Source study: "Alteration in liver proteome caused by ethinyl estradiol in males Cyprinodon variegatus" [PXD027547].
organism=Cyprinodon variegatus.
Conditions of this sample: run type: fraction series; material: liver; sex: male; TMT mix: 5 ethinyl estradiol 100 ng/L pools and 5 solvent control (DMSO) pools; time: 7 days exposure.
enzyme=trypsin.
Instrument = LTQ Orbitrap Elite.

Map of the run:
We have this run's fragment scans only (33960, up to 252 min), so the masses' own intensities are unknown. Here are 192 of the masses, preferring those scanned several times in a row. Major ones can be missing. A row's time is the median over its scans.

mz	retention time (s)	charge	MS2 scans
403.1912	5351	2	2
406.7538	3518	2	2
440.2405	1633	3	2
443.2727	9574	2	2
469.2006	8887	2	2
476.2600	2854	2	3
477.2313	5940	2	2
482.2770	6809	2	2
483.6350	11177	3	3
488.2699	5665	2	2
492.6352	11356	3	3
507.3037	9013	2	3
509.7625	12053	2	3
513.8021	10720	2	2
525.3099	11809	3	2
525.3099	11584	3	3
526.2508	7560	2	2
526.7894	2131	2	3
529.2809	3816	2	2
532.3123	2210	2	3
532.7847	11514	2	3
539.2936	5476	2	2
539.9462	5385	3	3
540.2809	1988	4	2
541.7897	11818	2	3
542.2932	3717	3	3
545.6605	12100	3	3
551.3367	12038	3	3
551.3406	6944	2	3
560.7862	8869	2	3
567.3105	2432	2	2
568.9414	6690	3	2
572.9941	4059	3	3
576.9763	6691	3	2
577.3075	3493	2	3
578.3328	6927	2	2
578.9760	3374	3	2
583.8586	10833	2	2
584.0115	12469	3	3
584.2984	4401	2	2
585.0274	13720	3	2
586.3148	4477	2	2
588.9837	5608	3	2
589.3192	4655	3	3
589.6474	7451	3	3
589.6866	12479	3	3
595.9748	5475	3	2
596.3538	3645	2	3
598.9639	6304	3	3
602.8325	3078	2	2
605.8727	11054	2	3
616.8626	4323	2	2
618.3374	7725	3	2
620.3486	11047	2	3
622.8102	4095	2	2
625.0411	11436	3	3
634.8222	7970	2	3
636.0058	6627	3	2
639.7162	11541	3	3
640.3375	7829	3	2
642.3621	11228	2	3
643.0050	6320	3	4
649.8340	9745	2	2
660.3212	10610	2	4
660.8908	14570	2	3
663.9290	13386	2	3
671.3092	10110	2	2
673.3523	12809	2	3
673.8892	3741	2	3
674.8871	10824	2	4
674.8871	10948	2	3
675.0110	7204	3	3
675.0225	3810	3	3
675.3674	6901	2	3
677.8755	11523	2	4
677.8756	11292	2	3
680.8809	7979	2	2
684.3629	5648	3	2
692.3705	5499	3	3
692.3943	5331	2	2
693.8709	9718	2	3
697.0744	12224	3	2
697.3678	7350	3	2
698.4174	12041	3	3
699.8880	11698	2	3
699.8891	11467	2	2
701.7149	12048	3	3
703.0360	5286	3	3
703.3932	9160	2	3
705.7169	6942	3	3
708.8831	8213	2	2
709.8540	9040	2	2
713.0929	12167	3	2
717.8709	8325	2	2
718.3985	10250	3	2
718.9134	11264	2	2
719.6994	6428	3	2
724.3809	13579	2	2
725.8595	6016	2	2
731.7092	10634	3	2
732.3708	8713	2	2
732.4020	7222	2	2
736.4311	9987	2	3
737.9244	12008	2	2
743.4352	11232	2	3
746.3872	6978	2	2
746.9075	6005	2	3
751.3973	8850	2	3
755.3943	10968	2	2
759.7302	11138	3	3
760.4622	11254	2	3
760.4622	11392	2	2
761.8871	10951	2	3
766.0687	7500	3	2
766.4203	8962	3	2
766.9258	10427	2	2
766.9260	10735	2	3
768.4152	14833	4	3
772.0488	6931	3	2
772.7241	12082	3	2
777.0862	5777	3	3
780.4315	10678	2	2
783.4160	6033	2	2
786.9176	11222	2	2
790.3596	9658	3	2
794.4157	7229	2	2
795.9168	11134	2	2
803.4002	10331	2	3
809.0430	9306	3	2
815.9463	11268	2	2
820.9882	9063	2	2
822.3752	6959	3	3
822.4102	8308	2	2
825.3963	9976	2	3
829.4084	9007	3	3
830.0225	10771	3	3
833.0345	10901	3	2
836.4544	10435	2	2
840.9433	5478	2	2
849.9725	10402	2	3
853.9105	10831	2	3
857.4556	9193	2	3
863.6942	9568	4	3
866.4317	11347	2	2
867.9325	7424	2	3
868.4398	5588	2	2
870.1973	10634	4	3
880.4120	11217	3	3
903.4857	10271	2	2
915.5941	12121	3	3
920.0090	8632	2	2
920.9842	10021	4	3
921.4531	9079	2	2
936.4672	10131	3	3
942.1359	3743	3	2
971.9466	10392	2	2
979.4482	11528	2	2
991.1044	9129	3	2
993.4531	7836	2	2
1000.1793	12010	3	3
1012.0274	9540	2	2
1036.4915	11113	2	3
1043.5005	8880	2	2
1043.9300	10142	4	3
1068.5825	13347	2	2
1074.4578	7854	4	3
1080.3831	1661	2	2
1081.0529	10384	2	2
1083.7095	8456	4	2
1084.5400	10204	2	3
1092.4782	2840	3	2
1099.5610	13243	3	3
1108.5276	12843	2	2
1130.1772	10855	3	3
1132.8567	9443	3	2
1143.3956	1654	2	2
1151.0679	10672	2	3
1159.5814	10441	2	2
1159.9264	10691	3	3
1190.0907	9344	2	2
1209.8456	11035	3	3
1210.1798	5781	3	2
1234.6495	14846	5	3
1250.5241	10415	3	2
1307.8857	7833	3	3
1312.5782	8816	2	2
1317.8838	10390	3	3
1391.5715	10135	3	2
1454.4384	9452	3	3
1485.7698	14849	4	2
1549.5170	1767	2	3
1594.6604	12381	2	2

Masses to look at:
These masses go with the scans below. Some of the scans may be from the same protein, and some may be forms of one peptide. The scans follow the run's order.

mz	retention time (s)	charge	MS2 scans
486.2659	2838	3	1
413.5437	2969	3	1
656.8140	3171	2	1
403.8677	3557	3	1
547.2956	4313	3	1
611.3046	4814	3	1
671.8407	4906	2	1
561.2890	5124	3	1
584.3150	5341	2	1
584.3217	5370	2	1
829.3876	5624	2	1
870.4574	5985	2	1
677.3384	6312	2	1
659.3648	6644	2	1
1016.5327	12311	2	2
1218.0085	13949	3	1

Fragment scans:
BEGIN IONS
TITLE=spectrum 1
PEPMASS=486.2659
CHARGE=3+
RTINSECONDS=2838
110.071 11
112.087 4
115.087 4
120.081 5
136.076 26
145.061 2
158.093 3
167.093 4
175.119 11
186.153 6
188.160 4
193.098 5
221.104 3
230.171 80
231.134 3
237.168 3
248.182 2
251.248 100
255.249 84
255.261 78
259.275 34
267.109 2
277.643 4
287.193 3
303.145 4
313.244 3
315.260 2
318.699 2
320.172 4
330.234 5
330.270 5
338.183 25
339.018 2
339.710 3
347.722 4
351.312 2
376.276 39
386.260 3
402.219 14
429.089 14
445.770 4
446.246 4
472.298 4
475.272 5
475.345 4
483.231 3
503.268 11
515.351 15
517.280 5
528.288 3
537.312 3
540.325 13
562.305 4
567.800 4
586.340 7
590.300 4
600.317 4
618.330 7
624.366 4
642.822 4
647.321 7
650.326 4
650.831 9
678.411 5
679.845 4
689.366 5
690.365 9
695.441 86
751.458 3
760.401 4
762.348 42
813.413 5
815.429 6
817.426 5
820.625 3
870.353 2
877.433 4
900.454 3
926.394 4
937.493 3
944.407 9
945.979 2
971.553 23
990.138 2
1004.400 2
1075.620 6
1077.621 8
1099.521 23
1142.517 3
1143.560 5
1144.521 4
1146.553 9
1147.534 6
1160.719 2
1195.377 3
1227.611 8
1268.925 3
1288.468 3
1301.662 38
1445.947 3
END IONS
Labelled peaks: 376.28 (y1 +K(tmt)), 695.44 (y3 +YR), 528.29 (y7 2+), 287.19 (b1 +(tmt)-G), 402.22 (b2 +D), 503.27 (b3 +T), 590.30 (b4 +S), 647.32 (b5 +G), 762.35 (b6 +D), 515.35 (y2-NH3), 678.41 (y3-NH3), 339.71 (y3-NH3 2+), 937.49 (y6-NH3), 475.27 (a3), 562.31 (a4), 112.09 (immonium R-NH3), 136.08 (immonium Y), 230.17 (intact tag)
Peptide: (tmt)-GDTSGDYRK(tmt) (99%)
From: Annexin (A0A3Q2DIX8)

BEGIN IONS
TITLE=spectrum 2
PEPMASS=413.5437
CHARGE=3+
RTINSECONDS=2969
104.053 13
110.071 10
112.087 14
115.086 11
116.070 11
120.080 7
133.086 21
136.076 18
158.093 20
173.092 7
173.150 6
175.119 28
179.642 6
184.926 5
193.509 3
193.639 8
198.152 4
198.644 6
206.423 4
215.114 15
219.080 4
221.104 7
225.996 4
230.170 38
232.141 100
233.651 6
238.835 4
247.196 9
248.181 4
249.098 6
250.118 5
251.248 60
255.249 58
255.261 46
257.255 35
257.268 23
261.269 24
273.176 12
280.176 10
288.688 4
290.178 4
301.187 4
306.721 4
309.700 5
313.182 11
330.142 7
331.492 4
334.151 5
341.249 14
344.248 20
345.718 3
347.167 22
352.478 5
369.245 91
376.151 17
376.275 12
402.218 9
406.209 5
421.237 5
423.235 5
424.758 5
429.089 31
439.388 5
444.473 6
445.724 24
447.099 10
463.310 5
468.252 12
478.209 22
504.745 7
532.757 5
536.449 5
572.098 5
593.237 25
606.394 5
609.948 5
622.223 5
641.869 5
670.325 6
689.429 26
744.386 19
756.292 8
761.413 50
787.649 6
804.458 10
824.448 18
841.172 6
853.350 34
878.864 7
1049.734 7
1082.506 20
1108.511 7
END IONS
Labelled peaks: 175.12 (y1 +R), 232.14 (y2 +G), 347.17 (y3 +D), 478.21 (y4 +M), 593.24 (y5 +D), 756.29 (y6 +Y), 853.35 (y7 +P), 193.64 (b1 2+ +(tmt)-R), 761.41 (b4 +PYD), 532.76 (b7 2+ +MDG), 158.09 (y1-NH3), 215.11 (y2-NH3), 330.14 (y3-NH3), 233.65 (b2-NH3 2+), 744.39 (b4-NH3), 376.15 (int(PYD)), 104.05 (immonium M), 112.09 (immonium R-NH3), 136.08 (immonium Y), 230.17 (intact tag)
Peptide: (tmt)-RPYDMDGR (99%)
From: Scaffold attachment factor B (A0A3Q2FDS9)

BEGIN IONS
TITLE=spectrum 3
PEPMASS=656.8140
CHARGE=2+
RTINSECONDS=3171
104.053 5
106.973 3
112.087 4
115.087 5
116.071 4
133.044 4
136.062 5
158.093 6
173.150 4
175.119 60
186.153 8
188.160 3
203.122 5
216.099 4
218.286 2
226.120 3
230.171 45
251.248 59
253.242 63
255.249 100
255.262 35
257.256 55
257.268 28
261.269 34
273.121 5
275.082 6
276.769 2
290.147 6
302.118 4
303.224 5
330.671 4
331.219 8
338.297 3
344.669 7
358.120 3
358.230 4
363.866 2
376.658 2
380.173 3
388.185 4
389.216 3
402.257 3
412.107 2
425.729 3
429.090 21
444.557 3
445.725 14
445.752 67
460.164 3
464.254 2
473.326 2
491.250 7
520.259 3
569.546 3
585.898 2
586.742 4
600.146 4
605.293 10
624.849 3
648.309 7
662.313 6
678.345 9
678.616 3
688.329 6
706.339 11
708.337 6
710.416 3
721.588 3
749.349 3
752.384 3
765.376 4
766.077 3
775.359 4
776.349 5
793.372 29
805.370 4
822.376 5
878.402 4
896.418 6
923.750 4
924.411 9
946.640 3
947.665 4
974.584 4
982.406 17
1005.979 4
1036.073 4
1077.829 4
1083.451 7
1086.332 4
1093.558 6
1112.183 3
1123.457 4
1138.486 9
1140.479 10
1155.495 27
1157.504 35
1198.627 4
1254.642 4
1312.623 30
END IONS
Labelled peaks: 175.12 (y1 +R), 290.15 (y2 +D), 389.22 (y3 +V), 520.26 (y4 +M), 708.34 (y6 +TS), 822.38 (y7 +N), 982.41 (y8 +C(cam)), 331.22 (b1 +(tmt)-T), 491.25 (b2 +C(cam)), 605.29 (b3 +N), 706.34 (b4 +T), 793.37 (b5 +S), 924.41 (b6 +M), 158.09 (y1-NH3), 273.12 (y2-NH3), 688.33 (b4-H2O), 775.36 (b5-H2O), 776.35 (b5-NH3), 303.22 (a1), 678.35 (a4), 765.38 (a5), 896.42 (a6), 648.31 (precursor-NH3 2+), 1312.62 (precursor), 104.05 (immonium M), 112.09 (immonium R-NH3), 133.04 (immonium C(cam)), 230.17 (intact tag)
Peptide: (tmt)-TC(cam)NTSMVDR (99%)
From: Homogentisate 1,2-dioxygenase (A0A3Q2CKA6)

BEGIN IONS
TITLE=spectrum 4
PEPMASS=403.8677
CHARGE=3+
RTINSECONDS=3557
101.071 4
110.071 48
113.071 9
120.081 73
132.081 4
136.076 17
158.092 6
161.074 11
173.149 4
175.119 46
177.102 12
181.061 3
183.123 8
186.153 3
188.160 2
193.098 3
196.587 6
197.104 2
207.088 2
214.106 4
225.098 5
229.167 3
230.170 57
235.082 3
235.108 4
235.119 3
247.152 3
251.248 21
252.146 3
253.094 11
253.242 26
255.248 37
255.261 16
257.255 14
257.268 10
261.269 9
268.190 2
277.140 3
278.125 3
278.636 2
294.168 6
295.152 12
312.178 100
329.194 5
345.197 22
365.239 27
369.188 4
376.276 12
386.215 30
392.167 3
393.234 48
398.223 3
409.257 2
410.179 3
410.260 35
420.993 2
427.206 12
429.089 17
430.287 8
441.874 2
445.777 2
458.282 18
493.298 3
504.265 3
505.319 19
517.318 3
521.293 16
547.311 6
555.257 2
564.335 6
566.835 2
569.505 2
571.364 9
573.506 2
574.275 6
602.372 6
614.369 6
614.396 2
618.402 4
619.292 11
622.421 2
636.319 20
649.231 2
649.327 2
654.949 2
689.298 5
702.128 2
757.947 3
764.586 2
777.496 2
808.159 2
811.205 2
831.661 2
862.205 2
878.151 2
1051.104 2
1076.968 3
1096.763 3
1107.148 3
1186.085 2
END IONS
Labelled peaks: 175.12 (y1 +R), 312.18 (y2 +H), 427.21 (y3 +D), 214.11 (y3 2+), 574.28 (y4 +F), 689.30 (y5 +D), 393.23 (b1 +(tmt)-Y), 521.29 (b2 +Q), 636.32 (b3 +D), 158.09 (y1-NH3), 294.17 (y2-H2O), 295.15 (y2-NH3), 410.18 (y3-NH3), 278.64 (y4-H2O 2+), 504.27 (b2-NH3), 619.29 (b3-NH3), 365.24 (a1), 493.30 (a2), 225.10 (int(DH-CO)), 253.09 (int(DH)), 101.07 (immonium Q), 110.07 (immonium H), 120.08 (immonium F), 136.08 (immonium Y), 230.17 (intact tag)
Peptide: (tmt)-YQDFDHR (99%)
From: Scaffold attachment factor B (A0A3Q2FDS9)

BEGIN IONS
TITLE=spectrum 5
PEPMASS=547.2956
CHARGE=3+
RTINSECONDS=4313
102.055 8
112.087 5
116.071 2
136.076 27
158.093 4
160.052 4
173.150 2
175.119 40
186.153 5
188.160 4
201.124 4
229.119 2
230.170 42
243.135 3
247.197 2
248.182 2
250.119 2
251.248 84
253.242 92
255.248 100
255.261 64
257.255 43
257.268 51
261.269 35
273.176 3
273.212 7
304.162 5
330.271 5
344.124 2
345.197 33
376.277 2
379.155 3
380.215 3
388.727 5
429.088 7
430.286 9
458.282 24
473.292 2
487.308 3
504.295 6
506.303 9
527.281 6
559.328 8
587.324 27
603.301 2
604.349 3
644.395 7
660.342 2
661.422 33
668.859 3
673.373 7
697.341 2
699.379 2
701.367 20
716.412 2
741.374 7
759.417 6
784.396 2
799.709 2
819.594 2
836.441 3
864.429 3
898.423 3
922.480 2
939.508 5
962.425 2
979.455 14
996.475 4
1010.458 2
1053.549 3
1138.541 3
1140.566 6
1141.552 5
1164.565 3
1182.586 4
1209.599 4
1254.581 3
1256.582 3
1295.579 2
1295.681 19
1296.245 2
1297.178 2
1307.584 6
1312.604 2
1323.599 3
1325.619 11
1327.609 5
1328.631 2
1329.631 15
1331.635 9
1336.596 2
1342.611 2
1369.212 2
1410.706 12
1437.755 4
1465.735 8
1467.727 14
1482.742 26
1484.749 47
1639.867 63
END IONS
Labelled peaks: 175.12 (y1 +R), 304.16 (y2 +E), 661.42 (y3 +K(tmt)), 388.73 (y4 2+ +D), 939.51 (y5 +Y), 1053.55 (y6 +N), 527.28 (y6 2+), 1182.59 (y7 +E), 1295.68 (y8 +L), 345.20 (b1 +(tmt)-D), 458.28 (b2 +L), 587.32 (b3 +E), 701.37 (b4 +N), 864.43 (b5 +Y), 979.46 (b6 +D), 668.86 (b7 2+ +K(tmt)), 158.09 (y1-NH3), 644.40 (y3-NH3), 759.42 (y4-NH3), 380.22 (y4-NH3 2+), 922.48 (y5-NH3), 962.43 (b6-NH3), 660.34 (b7-NH3 2+), 430.29 (a2), 559.33 (a3), 673.37 (a4), 836.44 (a5), 1639.87 (precursor), 102.06 (immonium E), 112.09 (immonium R-NH3), 136.08 (immonium Y), 230.17 (intact tag)
Peptide: (tmt)-DLENYDK(tmt)ER (99%)
From: Nucleobindin 2 (A0A3Q2E7I9)

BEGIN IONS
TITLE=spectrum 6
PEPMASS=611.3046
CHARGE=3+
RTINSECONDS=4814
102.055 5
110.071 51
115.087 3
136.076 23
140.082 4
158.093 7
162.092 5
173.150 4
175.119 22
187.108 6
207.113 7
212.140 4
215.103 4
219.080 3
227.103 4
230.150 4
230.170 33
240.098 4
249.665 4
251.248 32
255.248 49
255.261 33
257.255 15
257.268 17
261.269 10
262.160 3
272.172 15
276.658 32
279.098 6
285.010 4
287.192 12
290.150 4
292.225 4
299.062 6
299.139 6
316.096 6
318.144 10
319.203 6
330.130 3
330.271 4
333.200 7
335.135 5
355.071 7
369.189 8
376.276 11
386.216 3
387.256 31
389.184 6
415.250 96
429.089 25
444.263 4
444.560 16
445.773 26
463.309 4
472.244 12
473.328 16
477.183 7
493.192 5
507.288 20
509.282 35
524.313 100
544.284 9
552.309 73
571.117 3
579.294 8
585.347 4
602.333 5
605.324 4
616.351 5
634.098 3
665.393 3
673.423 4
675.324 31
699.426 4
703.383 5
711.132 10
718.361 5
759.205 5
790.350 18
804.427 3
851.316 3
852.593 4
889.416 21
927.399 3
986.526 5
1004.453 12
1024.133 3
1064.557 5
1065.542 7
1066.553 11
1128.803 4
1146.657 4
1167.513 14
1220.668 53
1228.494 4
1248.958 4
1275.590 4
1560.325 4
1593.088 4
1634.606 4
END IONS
Labelled peaks: 175.12 (y1 +R), 272.17 (y2 +P), 386.22 (y3 +N), 544.28 (y5 +SA), 675.32 (y6 +M), 790.35 (y7 +D), 889.42 (y8 +V), 1004.45 (y9 +D), 1167.51 (y10 +Y), 287.19 (b1 +(tmt)-G), 415.25 (b2 +Q), 552.31 (b3 +H), 276.66 (b3 2+), 665.39 (b4 +I), 333.20 (b4 2+), 472.24 (b6 2+ +YD), 579.29 (b8 2+ +VD), 158.09 (y1-NH3), 369.19 (y3-NH3), 387.26 (a2), 524.31 (a3), 187.11 (int(DV-CO)), 215.10 (int(DV)), 219.08 (int(MS)), 279.10 (int(YD)), 330.13 (int(DVD)), 493.19 (int(YDVD)), 110.07 (immonium H), 136.08 (immonium Y), 230.17 (intact tag)
Peptide: (tmt)-GQHIYDVDMSANPR (99%)
From: Hemopexin a (A0A3Q2DKT4)

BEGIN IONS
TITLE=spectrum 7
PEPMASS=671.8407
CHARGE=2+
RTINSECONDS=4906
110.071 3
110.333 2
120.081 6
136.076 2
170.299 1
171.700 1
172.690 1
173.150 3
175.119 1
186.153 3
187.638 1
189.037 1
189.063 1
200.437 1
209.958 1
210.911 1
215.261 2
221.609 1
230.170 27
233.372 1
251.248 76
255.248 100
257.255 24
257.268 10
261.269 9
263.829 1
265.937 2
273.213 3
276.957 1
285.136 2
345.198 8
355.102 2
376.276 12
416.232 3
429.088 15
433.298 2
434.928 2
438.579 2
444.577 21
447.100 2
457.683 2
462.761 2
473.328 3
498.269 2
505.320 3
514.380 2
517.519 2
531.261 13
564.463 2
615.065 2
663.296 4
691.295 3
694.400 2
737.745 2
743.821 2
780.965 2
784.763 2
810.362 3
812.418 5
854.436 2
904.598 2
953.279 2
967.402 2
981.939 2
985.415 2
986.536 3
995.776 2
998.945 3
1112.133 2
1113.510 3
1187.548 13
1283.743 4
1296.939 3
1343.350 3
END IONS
Labelled peaks: 376.28 (y1 +K(tmt)), 505.32 (y2 +E), 812.42 (y4 +C(cam)F), 345.20 (b1 +(tmt)-D), 416.23 (b2 +A), 531.26 (b3 +D), 691.30 (b4 +C(cam)), 967.40 (b6 +FE), 663.30 (a4), 120.08 (immonium F), 230.17 (intact tag)
Peptide: (tmt)-DADC(cam)FEK(tmt) (70%)
From: Homogentisate 1,2-dioxygenase (A0A3Q2CKA6), if the peptide is right

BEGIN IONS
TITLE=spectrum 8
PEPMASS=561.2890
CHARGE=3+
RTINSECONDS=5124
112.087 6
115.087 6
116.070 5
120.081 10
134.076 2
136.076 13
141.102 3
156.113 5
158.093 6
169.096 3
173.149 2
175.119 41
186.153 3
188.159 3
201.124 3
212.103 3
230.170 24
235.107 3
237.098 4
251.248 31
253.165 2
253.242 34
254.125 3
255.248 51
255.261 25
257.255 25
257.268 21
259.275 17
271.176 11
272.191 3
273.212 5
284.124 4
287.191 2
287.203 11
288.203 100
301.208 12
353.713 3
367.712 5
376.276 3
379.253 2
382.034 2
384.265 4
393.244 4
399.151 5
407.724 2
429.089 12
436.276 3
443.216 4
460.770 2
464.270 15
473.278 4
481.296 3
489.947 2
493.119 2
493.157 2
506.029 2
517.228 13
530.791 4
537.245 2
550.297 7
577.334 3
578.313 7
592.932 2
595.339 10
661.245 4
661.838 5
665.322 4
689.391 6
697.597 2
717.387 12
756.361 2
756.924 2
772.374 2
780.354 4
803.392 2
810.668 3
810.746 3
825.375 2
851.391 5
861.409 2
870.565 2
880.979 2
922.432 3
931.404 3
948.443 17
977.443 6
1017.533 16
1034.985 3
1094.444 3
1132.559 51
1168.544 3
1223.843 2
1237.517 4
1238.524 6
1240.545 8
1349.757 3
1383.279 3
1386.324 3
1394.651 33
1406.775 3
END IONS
Labelled peaks: 175.12 (y1 +R), 288.20 (y2 +I), 550.30 (y4 +FD), 665.32 (y5 +D), 780.35 (y6 +D), 851.39 (y7 +A), 948.44 (y8 +P), 301.21 (b1 +(tmt)-A), 464.27 (b2 +Y), 578.31 (b3 +N), 367.71 (b4 2+ +R), 1017.53 (b7 +PAD), 1132.56 (b8 +D), 1394.65 (b10 +FD), 158.09 (y1-NH3), 271.18 (y2-NH3), 717.39 (b4-NH3), 407.72 (b5-NH3 2+), 273.21 (a1), 436.28 (a2), 141.10 (int(PA-CO)), 169.10 (int(PA)), 284.12 (int(PAD)), 399.15 (int(PADD)), 493.16 (int(DDFD)), 661.25 (int(PADDFD)), 112.09 (immonium R-NH3), 120.08 (immonium F), 136.08 (immonium Y), 230.17 (intact tag)
Peptide: (tmt)-AYNRPADDFDIR (99%)
From: Acireductone dioxygenase (ADI1, A0A3Q2DVN2)

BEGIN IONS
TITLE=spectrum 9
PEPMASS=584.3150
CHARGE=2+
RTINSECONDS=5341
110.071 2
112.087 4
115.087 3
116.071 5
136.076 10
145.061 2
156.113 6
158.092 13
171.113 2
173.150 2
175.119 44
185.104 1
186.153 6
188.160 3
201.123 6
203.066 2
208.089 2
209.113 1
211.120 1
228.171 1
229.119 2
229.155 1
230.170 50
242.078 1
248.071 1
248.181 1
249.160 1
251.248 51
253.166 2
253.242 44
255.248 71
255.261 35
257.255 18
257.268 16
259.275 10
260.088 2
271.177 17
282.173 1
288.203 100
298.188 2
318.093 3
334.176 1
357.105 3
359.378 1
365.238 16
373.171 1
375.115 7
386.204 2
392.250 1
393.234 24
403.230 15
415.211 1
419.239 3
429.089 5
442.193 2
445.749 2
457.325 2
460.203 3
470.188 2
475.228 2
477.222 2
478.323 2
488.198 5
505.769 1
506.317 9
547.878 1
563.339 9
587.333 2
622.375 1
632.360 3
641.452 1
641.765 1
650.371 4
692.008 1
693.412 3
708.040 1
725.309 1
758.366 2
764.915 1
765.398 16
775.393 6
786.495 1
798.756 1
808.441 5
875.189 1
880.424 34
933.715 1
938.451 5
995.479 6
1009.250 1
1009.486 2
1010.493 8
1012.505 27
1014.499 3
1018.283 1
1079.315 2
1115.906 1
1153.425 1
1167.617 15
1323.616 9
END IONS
Labelled peaks: 175.12 (y1 +R), 288.20 (y2 +L), 403.23 (y3 +D), 775.39 (y7), 393.23 (b1 +(tmt)-Y), 506.32 (b2 +L), 563.34 (b3 +G), 650.37 (b4 +S), 765.40 (b5 +D), 880.42 (b6 +D), 158.09 (y1-NH3), 271.18 (y2-NH3), 386.20 (y3-NH3), 758.37 (y7-NH3), 632.36 (b4-H2O), 365.24 (a1), 478.32 (a2), 622.38 (a4), 1167.62 (precursor), 242.08 (int(GSD-H2O)), 260.09 (int(GSD)), 318.09 (int(SDD)), 373.17 (int(LGSD)), 375.12 (int(GSDD)), 112.09 (immonium R-NH3), 136.08 (immonium Y), 230.17 (intact tag)
Peptide: (tmt)-YLGSDDLR (90%)
From: Urocanate hydratase (A0A3Q2CGQ3)

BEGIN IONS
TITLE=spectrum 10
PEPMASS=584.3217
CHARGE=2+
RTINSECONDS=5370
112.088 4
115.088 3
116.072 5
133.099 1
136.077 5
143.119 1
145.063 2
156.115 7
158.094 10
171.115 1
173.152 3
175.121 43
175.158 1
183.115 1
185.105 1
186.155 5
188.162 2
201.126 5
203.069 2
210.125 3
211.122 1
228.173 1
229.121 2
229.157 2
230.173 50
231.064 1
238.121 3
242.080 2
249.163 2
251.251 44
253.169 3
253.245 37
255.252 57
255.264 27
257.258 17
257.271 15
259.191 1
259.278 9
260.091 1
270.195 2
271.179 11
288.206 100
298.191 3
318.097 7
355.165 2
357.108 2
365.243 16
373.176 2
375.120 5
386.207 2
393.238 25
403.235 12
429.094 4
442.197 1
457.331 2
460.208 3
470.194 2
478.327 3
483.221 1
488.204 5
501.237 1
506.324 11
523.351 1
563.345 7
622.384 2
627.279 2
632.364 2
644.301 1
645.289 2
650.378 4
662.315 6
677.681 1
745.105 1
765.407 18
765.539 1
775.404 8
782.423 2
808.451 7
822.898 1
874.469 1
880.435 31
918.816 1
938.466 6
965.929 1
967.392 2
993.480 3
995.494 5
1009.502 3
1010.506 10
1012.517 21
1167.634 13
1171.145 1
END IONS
Same precursor as scan 9 and at about the same time. Recurring here: that scan's b3, b4, b5, b6, y1, y2, y3 and y7.
Labelled peaks: 175.12 (y1 +R), 288.21 (y2 +L), 403.24 (y3 +D), 662.32 (y6 +GSD), 775.40 (y7 +L), 393.24 (b1 +(tmt)-Y), 506.32 (b2 +L), 563.35 (b3 +G), 650.38 (b4 +S), 765.41 (b5 +D), 880.44 (b6 +D), 158.09 (y1-NH3), 270.20 (y2-H2O), 271.18 (y2-NH3), 386.21 (y3-NH3), 501.24 (y4-NH3), 644.30 (y6-H2O), 645.29 (y6-NH3), 632.36 (b4-H2O), 365.24 (a1), 478.33 (a2), 622.38 (a4), 1167.63 (precursor), 143.12 (int(LG-CO)), 145.06 (int(GS)), 171.12 (int(LG)), 201.13 (int(DL-CO)), 203.07 (int(SD)), 229.12 (int(DL)), 231.06 (int(DD)), 242.08 (int(GSD-H2O)), 260.09 (int(GSD)), 318.10 (int(SDD)), 373.18 (int(LGSD)), 375.12 (int(GSDD)), 112.09 (immonium R-NH3), 136.08 (immonium Y), 230.17 (intact tag)
Peptide: (tmt)-YLGSDDLR (90%)
From: Urocanate hydratase (A0A3Q2CGQ3)

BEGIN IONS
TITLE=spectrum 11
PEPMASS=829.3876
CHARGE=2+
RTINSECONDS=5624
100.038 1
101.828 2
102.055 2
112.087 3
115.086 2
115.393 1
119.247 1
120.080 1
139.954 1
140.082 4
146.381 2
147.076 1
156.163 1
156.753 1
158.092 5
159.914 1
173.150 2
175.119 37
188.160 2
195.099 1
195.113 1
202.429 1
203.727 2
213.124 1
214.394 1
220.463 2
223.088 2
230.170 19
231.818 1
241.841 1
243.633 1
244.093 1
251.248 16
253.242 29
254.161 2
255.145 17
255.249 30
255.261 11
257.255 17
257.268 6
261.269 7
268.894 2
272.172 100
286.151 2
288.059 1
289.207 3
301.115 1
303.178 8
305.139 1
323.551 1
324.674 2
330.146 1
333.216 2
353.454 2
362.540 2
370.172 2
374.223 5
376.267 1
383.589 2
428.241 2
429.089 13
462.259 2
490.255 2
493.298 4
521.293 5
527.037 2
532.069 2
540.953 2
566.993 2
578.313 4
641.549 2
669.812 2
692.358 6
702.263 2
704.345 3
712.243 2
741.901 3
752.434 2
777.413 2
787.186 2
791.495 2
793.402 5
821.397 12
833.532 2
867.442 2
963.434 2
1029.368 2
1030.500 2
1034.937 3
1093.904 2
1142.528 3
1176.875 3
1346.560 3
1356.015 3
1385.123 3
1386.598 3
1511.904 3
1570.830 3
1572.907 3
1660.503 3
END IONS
Labelled peaks: 175.12 (y1 +R), 272.17 (y2 +P), 374.22 (b2 +(tmt)-SG), 521.29 (b3 +F), 578.31 (b4 +G), 692.36 (b5 +N), 821.40 (b6 +E), 1142.53 (b9 +FSS), 1386.60 (b11 +ED), 158.09 (y1-NH3), 254.16 (y2-H2O), 255.15 (y2-NH3), 370.17 (y3-NH3), 289.21 (a1), 493.30 (a3), 793.40 (a6), 244.09 (int(NE)), 301.12 (int(GNE)), 102.06 (immonium E), 112.09 (immonium R-NH3), 120.08 (immonium F), 230.17 (intact tag)
Peptide: (tmt)-SGFGNEFSSEDPR (99%)
From: Homogentisate 1,2-dioxygenase (A0A3Q2CKA6)

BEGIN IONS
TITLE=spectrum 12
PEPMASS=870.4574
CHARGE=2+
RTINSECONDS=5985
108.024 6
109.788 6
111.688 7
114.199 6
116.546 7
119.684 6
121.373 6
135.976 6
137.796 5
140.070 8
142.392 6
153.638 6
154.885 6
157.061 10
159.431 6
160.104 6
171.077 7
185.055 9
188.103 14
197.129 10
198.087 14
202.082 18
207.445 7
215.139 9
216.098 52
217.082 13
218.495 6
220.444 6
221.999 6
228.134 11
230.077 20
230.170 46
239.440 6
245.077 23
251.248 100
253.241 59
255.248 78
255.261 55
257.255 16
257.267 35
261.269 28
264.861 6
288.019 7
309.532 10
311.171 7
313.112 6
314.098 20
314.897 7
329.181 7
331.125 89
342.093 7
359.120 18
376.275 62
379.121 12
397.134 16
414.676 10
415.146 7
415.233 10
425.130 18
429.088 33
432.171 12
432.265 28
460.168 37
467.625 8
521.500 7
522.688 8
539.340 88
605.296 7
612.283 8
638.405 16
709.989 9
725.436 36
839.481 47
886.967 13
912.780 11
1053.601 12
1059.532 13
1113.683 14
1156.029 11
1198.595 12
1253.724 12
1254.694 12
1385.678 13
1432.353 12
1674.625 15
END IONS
Labelled peaks: 376.28 (y1 +K(tmt)), 539.34 (y2 +Y), 638.41 (y3 +V), 725.44 (y4 +S), 839.48 (y5 +N), 1053.60 (y7 +TI), 216.10 (b2 +TN), 331.13 (b3 +D), 460.17 (b4 +E), 198.09 (b2-H2O), 313.11 (b3-H2O), 314.10 (b3-NH3), 188.10 (a2), 432.17 (a4), 311.17 (int(INT-H2O)), 329.18 (int(INT)), 359.12 (int(NDE)), 230.17 (intact tag)
Peptide: TNDEINTINSVYK(tmt) (99%)
From: Annexin (A0A3Q2DIX8)

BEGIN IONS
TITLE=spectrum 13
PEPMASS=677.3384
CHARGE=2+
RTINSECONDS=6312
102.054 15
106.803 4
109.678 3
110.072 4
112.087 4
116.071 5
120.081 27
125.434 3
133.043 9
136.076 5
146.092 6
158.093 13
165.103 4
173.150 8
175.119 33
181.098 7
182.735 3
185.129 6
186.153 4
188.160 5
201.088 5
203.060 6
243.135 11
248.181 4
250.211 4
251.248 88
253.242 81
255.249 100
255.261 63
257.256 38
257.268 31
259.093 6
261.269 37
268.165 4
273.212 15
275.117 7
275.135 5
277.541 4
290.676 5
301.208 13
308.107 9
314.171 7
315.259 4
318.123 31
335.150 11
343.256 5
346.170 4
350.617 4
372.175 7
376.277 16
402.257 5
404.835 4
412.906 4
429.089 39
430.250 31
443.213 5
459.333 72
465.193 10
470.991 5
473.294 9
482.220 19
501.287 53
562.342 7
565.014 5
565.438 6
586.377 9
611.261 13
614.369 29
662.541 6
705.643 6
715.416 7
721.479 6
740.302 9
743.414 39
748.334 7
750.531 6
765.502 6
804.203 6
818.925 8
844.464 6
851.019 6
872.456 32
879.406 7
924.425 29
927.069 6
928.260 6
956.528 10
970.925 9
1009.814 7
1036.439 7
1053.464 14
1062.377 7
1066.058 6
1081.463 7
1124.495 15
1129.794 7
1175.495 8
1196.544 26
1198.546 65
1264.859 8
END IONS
Labelled peaks: 175.12 (y1 +R), 335.15 (y2 +C(cam)), 482.22 (y3 +F), 611.26 (y4 +E), 740.30 (y5 +E), 924.43 (y7 +AL), 1053.46 (y8 +E), 301.21 (b1 +(tmt)-A), 430.25 (b2 +E), 501.29 (b3 +A), 614.37 (b4 +L), 743.41 (b5 +E), 872.46 (b6 +E), 158.09 (y1-NH3), 318.12 (y2-NH3), 465.19 (y3-NH3), 1036.44 (y8-NH3), 273.21 (a1), 402.26 (a2), 473.29 (a3), 586.38 (a4), 715.42 (a5), 844.46 (a6), 314.17 (int(EAL)), 372.18 (int(LEE)), 443.21 (int(EALE)), 102.05 (immonium E), 112.09 (immonium R-NH3), 120.08 (immonium F), 133.04 (immonium C(cam))
Peptide: (tmt)-AEALEEFC(cam)R (99%)
From: Palmitoyl-protein thioesterase ABHD10, mitochondrial (A0A3Q2DA43)

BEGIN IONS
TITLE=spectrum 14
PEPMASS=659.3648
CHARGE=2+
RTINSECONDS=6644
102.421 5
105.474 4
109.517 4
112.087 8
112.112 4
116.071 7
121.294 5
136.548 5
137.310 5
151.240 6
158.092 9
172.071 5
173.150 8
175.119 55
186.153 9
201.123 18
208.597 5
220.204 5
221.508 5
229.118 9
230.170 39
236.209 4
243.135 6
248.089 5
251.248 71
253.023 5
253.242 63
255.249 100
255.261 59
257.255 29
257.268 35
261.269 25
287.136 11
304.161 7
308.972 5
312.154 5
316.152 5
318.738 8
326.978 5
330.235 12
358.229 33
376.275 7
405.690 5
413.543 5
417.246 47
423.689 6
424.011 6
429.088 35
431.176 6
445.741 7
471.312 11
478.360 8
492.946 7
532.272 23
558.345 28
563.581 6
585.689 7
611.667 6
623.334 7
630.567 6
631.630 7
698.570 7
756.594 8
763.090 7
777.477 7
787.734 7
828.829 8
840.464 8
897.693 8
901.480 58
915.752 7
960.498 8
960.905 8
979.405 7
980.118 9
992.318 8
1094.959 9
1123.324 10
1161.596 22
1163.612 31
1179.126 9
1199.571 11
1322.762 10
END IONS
Labelled peaks: 175.12 (y1 +R), 304.16 (y2 +E), 417.25 (y3 +I), 532.27 (y4 +D), 960.50 (y8), 358.23 (b1 +(tmt)-Q), 471.31 (b2 +L), 558.35 (b3 +S), 901.48 (b6 +LDD), 158.09 (y1-NH3), 287.14 (y2-NH3), 330.24 (a1), 316.15 (int(SLD)), 431.18 (int(SLDD)), 112.09 (immonium R-NH3), 230.17 (intact tag)
Peptide: (tmt)-QLSLDDIER (99%)
From: Ubiquitin like 4A (A0A3Q2E044)

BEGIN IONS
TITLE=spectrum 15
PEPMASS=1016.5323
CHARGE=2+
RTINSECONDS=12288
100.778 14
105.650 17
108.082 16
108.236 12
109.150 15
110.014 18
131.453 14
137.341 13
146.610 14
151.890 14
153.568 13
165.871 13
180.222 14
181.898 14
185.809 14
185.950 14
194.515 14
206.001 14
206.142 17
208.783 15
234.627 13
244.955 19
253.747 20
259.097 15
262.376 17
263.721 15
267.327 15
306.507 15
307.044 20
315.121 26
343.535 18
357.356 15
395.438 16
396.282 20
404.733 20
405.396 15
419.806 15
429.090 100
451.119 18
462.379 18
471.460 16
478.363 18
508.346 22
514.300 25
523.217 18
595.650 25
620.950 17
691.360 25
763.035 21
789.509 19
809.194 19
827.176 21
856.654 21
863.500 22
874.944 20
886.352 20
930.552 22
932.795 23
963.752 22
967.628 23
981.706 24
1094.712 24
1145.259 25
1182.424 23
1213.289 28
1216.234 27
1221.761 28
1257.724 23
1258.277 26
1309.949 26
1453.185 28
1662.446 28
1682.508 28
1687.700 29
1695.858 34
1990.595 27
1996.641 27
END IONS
Labelled peaks: -
Peptide: unknown

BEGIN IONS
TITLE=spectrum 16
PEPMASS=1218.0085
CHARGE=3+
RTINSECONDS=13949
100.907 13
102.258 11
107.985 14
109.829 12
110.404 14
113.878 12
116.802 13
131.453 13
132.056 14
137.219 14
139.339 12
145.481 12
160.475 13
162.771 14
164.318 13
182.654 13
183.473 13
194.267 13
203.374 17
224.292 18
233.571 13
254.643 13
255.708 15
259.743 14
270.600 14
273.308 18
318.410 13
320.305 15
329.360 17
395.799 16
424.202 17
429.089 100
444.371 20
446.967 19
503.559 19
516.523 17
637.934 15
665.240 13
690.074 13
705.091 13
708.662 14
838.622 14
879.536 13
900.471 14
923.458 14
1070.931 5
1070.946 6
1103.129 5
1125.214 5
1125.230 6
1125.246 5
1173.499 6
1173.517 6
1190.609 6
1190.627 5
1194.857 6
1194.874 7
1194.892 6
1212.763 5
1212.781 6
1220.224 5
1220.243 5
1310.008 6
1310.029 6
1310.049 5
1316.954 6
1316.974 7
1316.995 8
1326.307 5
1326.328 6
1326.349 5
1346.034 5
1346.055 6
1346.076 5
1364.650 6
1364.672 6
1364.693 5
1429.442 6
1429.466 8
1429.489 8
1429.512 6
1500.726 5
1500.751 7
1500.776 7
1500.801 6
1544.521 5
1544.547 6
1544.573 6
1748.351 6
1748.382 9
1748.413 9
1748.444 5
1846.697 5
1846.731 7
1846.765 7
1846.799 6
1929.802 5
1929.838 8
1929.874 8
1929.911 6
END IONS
Labelled peaks: 1500.75 (b11), 1500.80 (b22 2+)
Peptide: (ac)-YLWFIYC(cam)SIIVVLSPARFVIC(cam)K(tmt)EM(ox)K(tmt) (45%)
From: Glycine receptor, alpha 4b (A0A3Q2EBF2), if the peptide is right

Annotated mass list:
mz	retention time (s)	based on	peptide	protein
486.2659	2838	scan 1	(tmt)-GDTSGDYRK(tmt)	Annexin (A0A3Q2DIX8)
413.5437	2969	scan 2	(tmt)-RPYDMDGR	Scaffold attachment factor B (A0A3Q2FDS9)
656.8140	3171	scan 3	(tmt)-TC(cam)NTSMVDR	Homogentisate 1,2-dioxygenase (A0A3Q2CKA6)
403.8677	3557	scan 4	(tmt)-YQDFDHR	Scaffold attachment factor B (A0A3Q2FDS9)
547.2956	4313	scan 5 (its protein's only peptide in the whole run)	(tmt)-DLENYDK(tmt)ER	Nucleobindin 2 (A0A3Q2E7I9) (rests on one peptide)
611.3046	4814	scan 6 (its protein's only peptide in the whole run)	(tmt)-GQHIYDVDMSANPR	Hemopexin a (A0A3Q2DKT4) (rests on one peptide)
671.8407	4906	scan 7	(tmt)-DADC(cam)FEK(tmt) (uncertain)	Homogentisate 1,2-dioxygenase (A0A3Q2CKA6), if the peptide is right
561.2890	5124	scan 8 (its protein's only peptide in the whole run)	(tmt)-AYNRPADDFDIR	ADI1 (rests on one peptide)
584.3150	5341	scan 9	(tmt)-YLGSDDLR	Urocanate hydratase (A0A3Q2CGQ3)
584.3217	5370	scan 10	(tmt)-YLGSDDLR	Urocanate hydratase (A0A3Q2CGQ3)
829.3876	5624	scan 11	(tmt)-SGFGNEFSSEDPR	Homogentisate 1,2-dioxygenase (A0A3Q2CKA6)
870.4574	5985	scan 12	TNDEINTINSVYK(tmt)	Annexin (A0A3Q2DIX8)
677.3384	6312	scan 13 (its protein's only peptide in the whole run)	(tmt)-AEALEEFC(cam)R	Palmitoyl-protein thioesterase ABHD10, mitochondrial (A0A3Q2DA43) (rests on one peptide)
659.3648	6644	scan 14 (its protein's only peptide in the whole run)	(tmt)-QLSLDDIER	Ubiquitin like 4A (A0A3Q2E044) (rests on one peptide)
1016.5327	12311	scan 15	unlabelled	-
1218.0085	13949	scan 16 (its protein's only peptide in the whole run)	(ac)-YLWFIYC(cam)SIIVVLSPARFVIC(cam)K(tmt)EM(ox)K(tmt) (only a guess)	Glycine receptor, alpha 4b (A0A3Q2EBF2), if the peptide is right (rests on one peptide)

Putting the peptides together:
- Scans 1 and 12: 2 peptides of Annexin (A0A3Q2DIX8). These scans cover residues 119-131 and 303-311 of its 320 residues.
- Scans 2 and 4: 2 peptides of Scaffold attachment factor B (A0A3Q2FDS9). These scans cover residues 599-606 and 632-638 of its 745 residues.
- Scans 3 and 11: 2 peptides of Homogentisate 1,2-dioxygenase (A0A3Q2CKA6). These scans cover residues 8-20 and 137-145 of its 443 residues. Scan 7 may belong here too.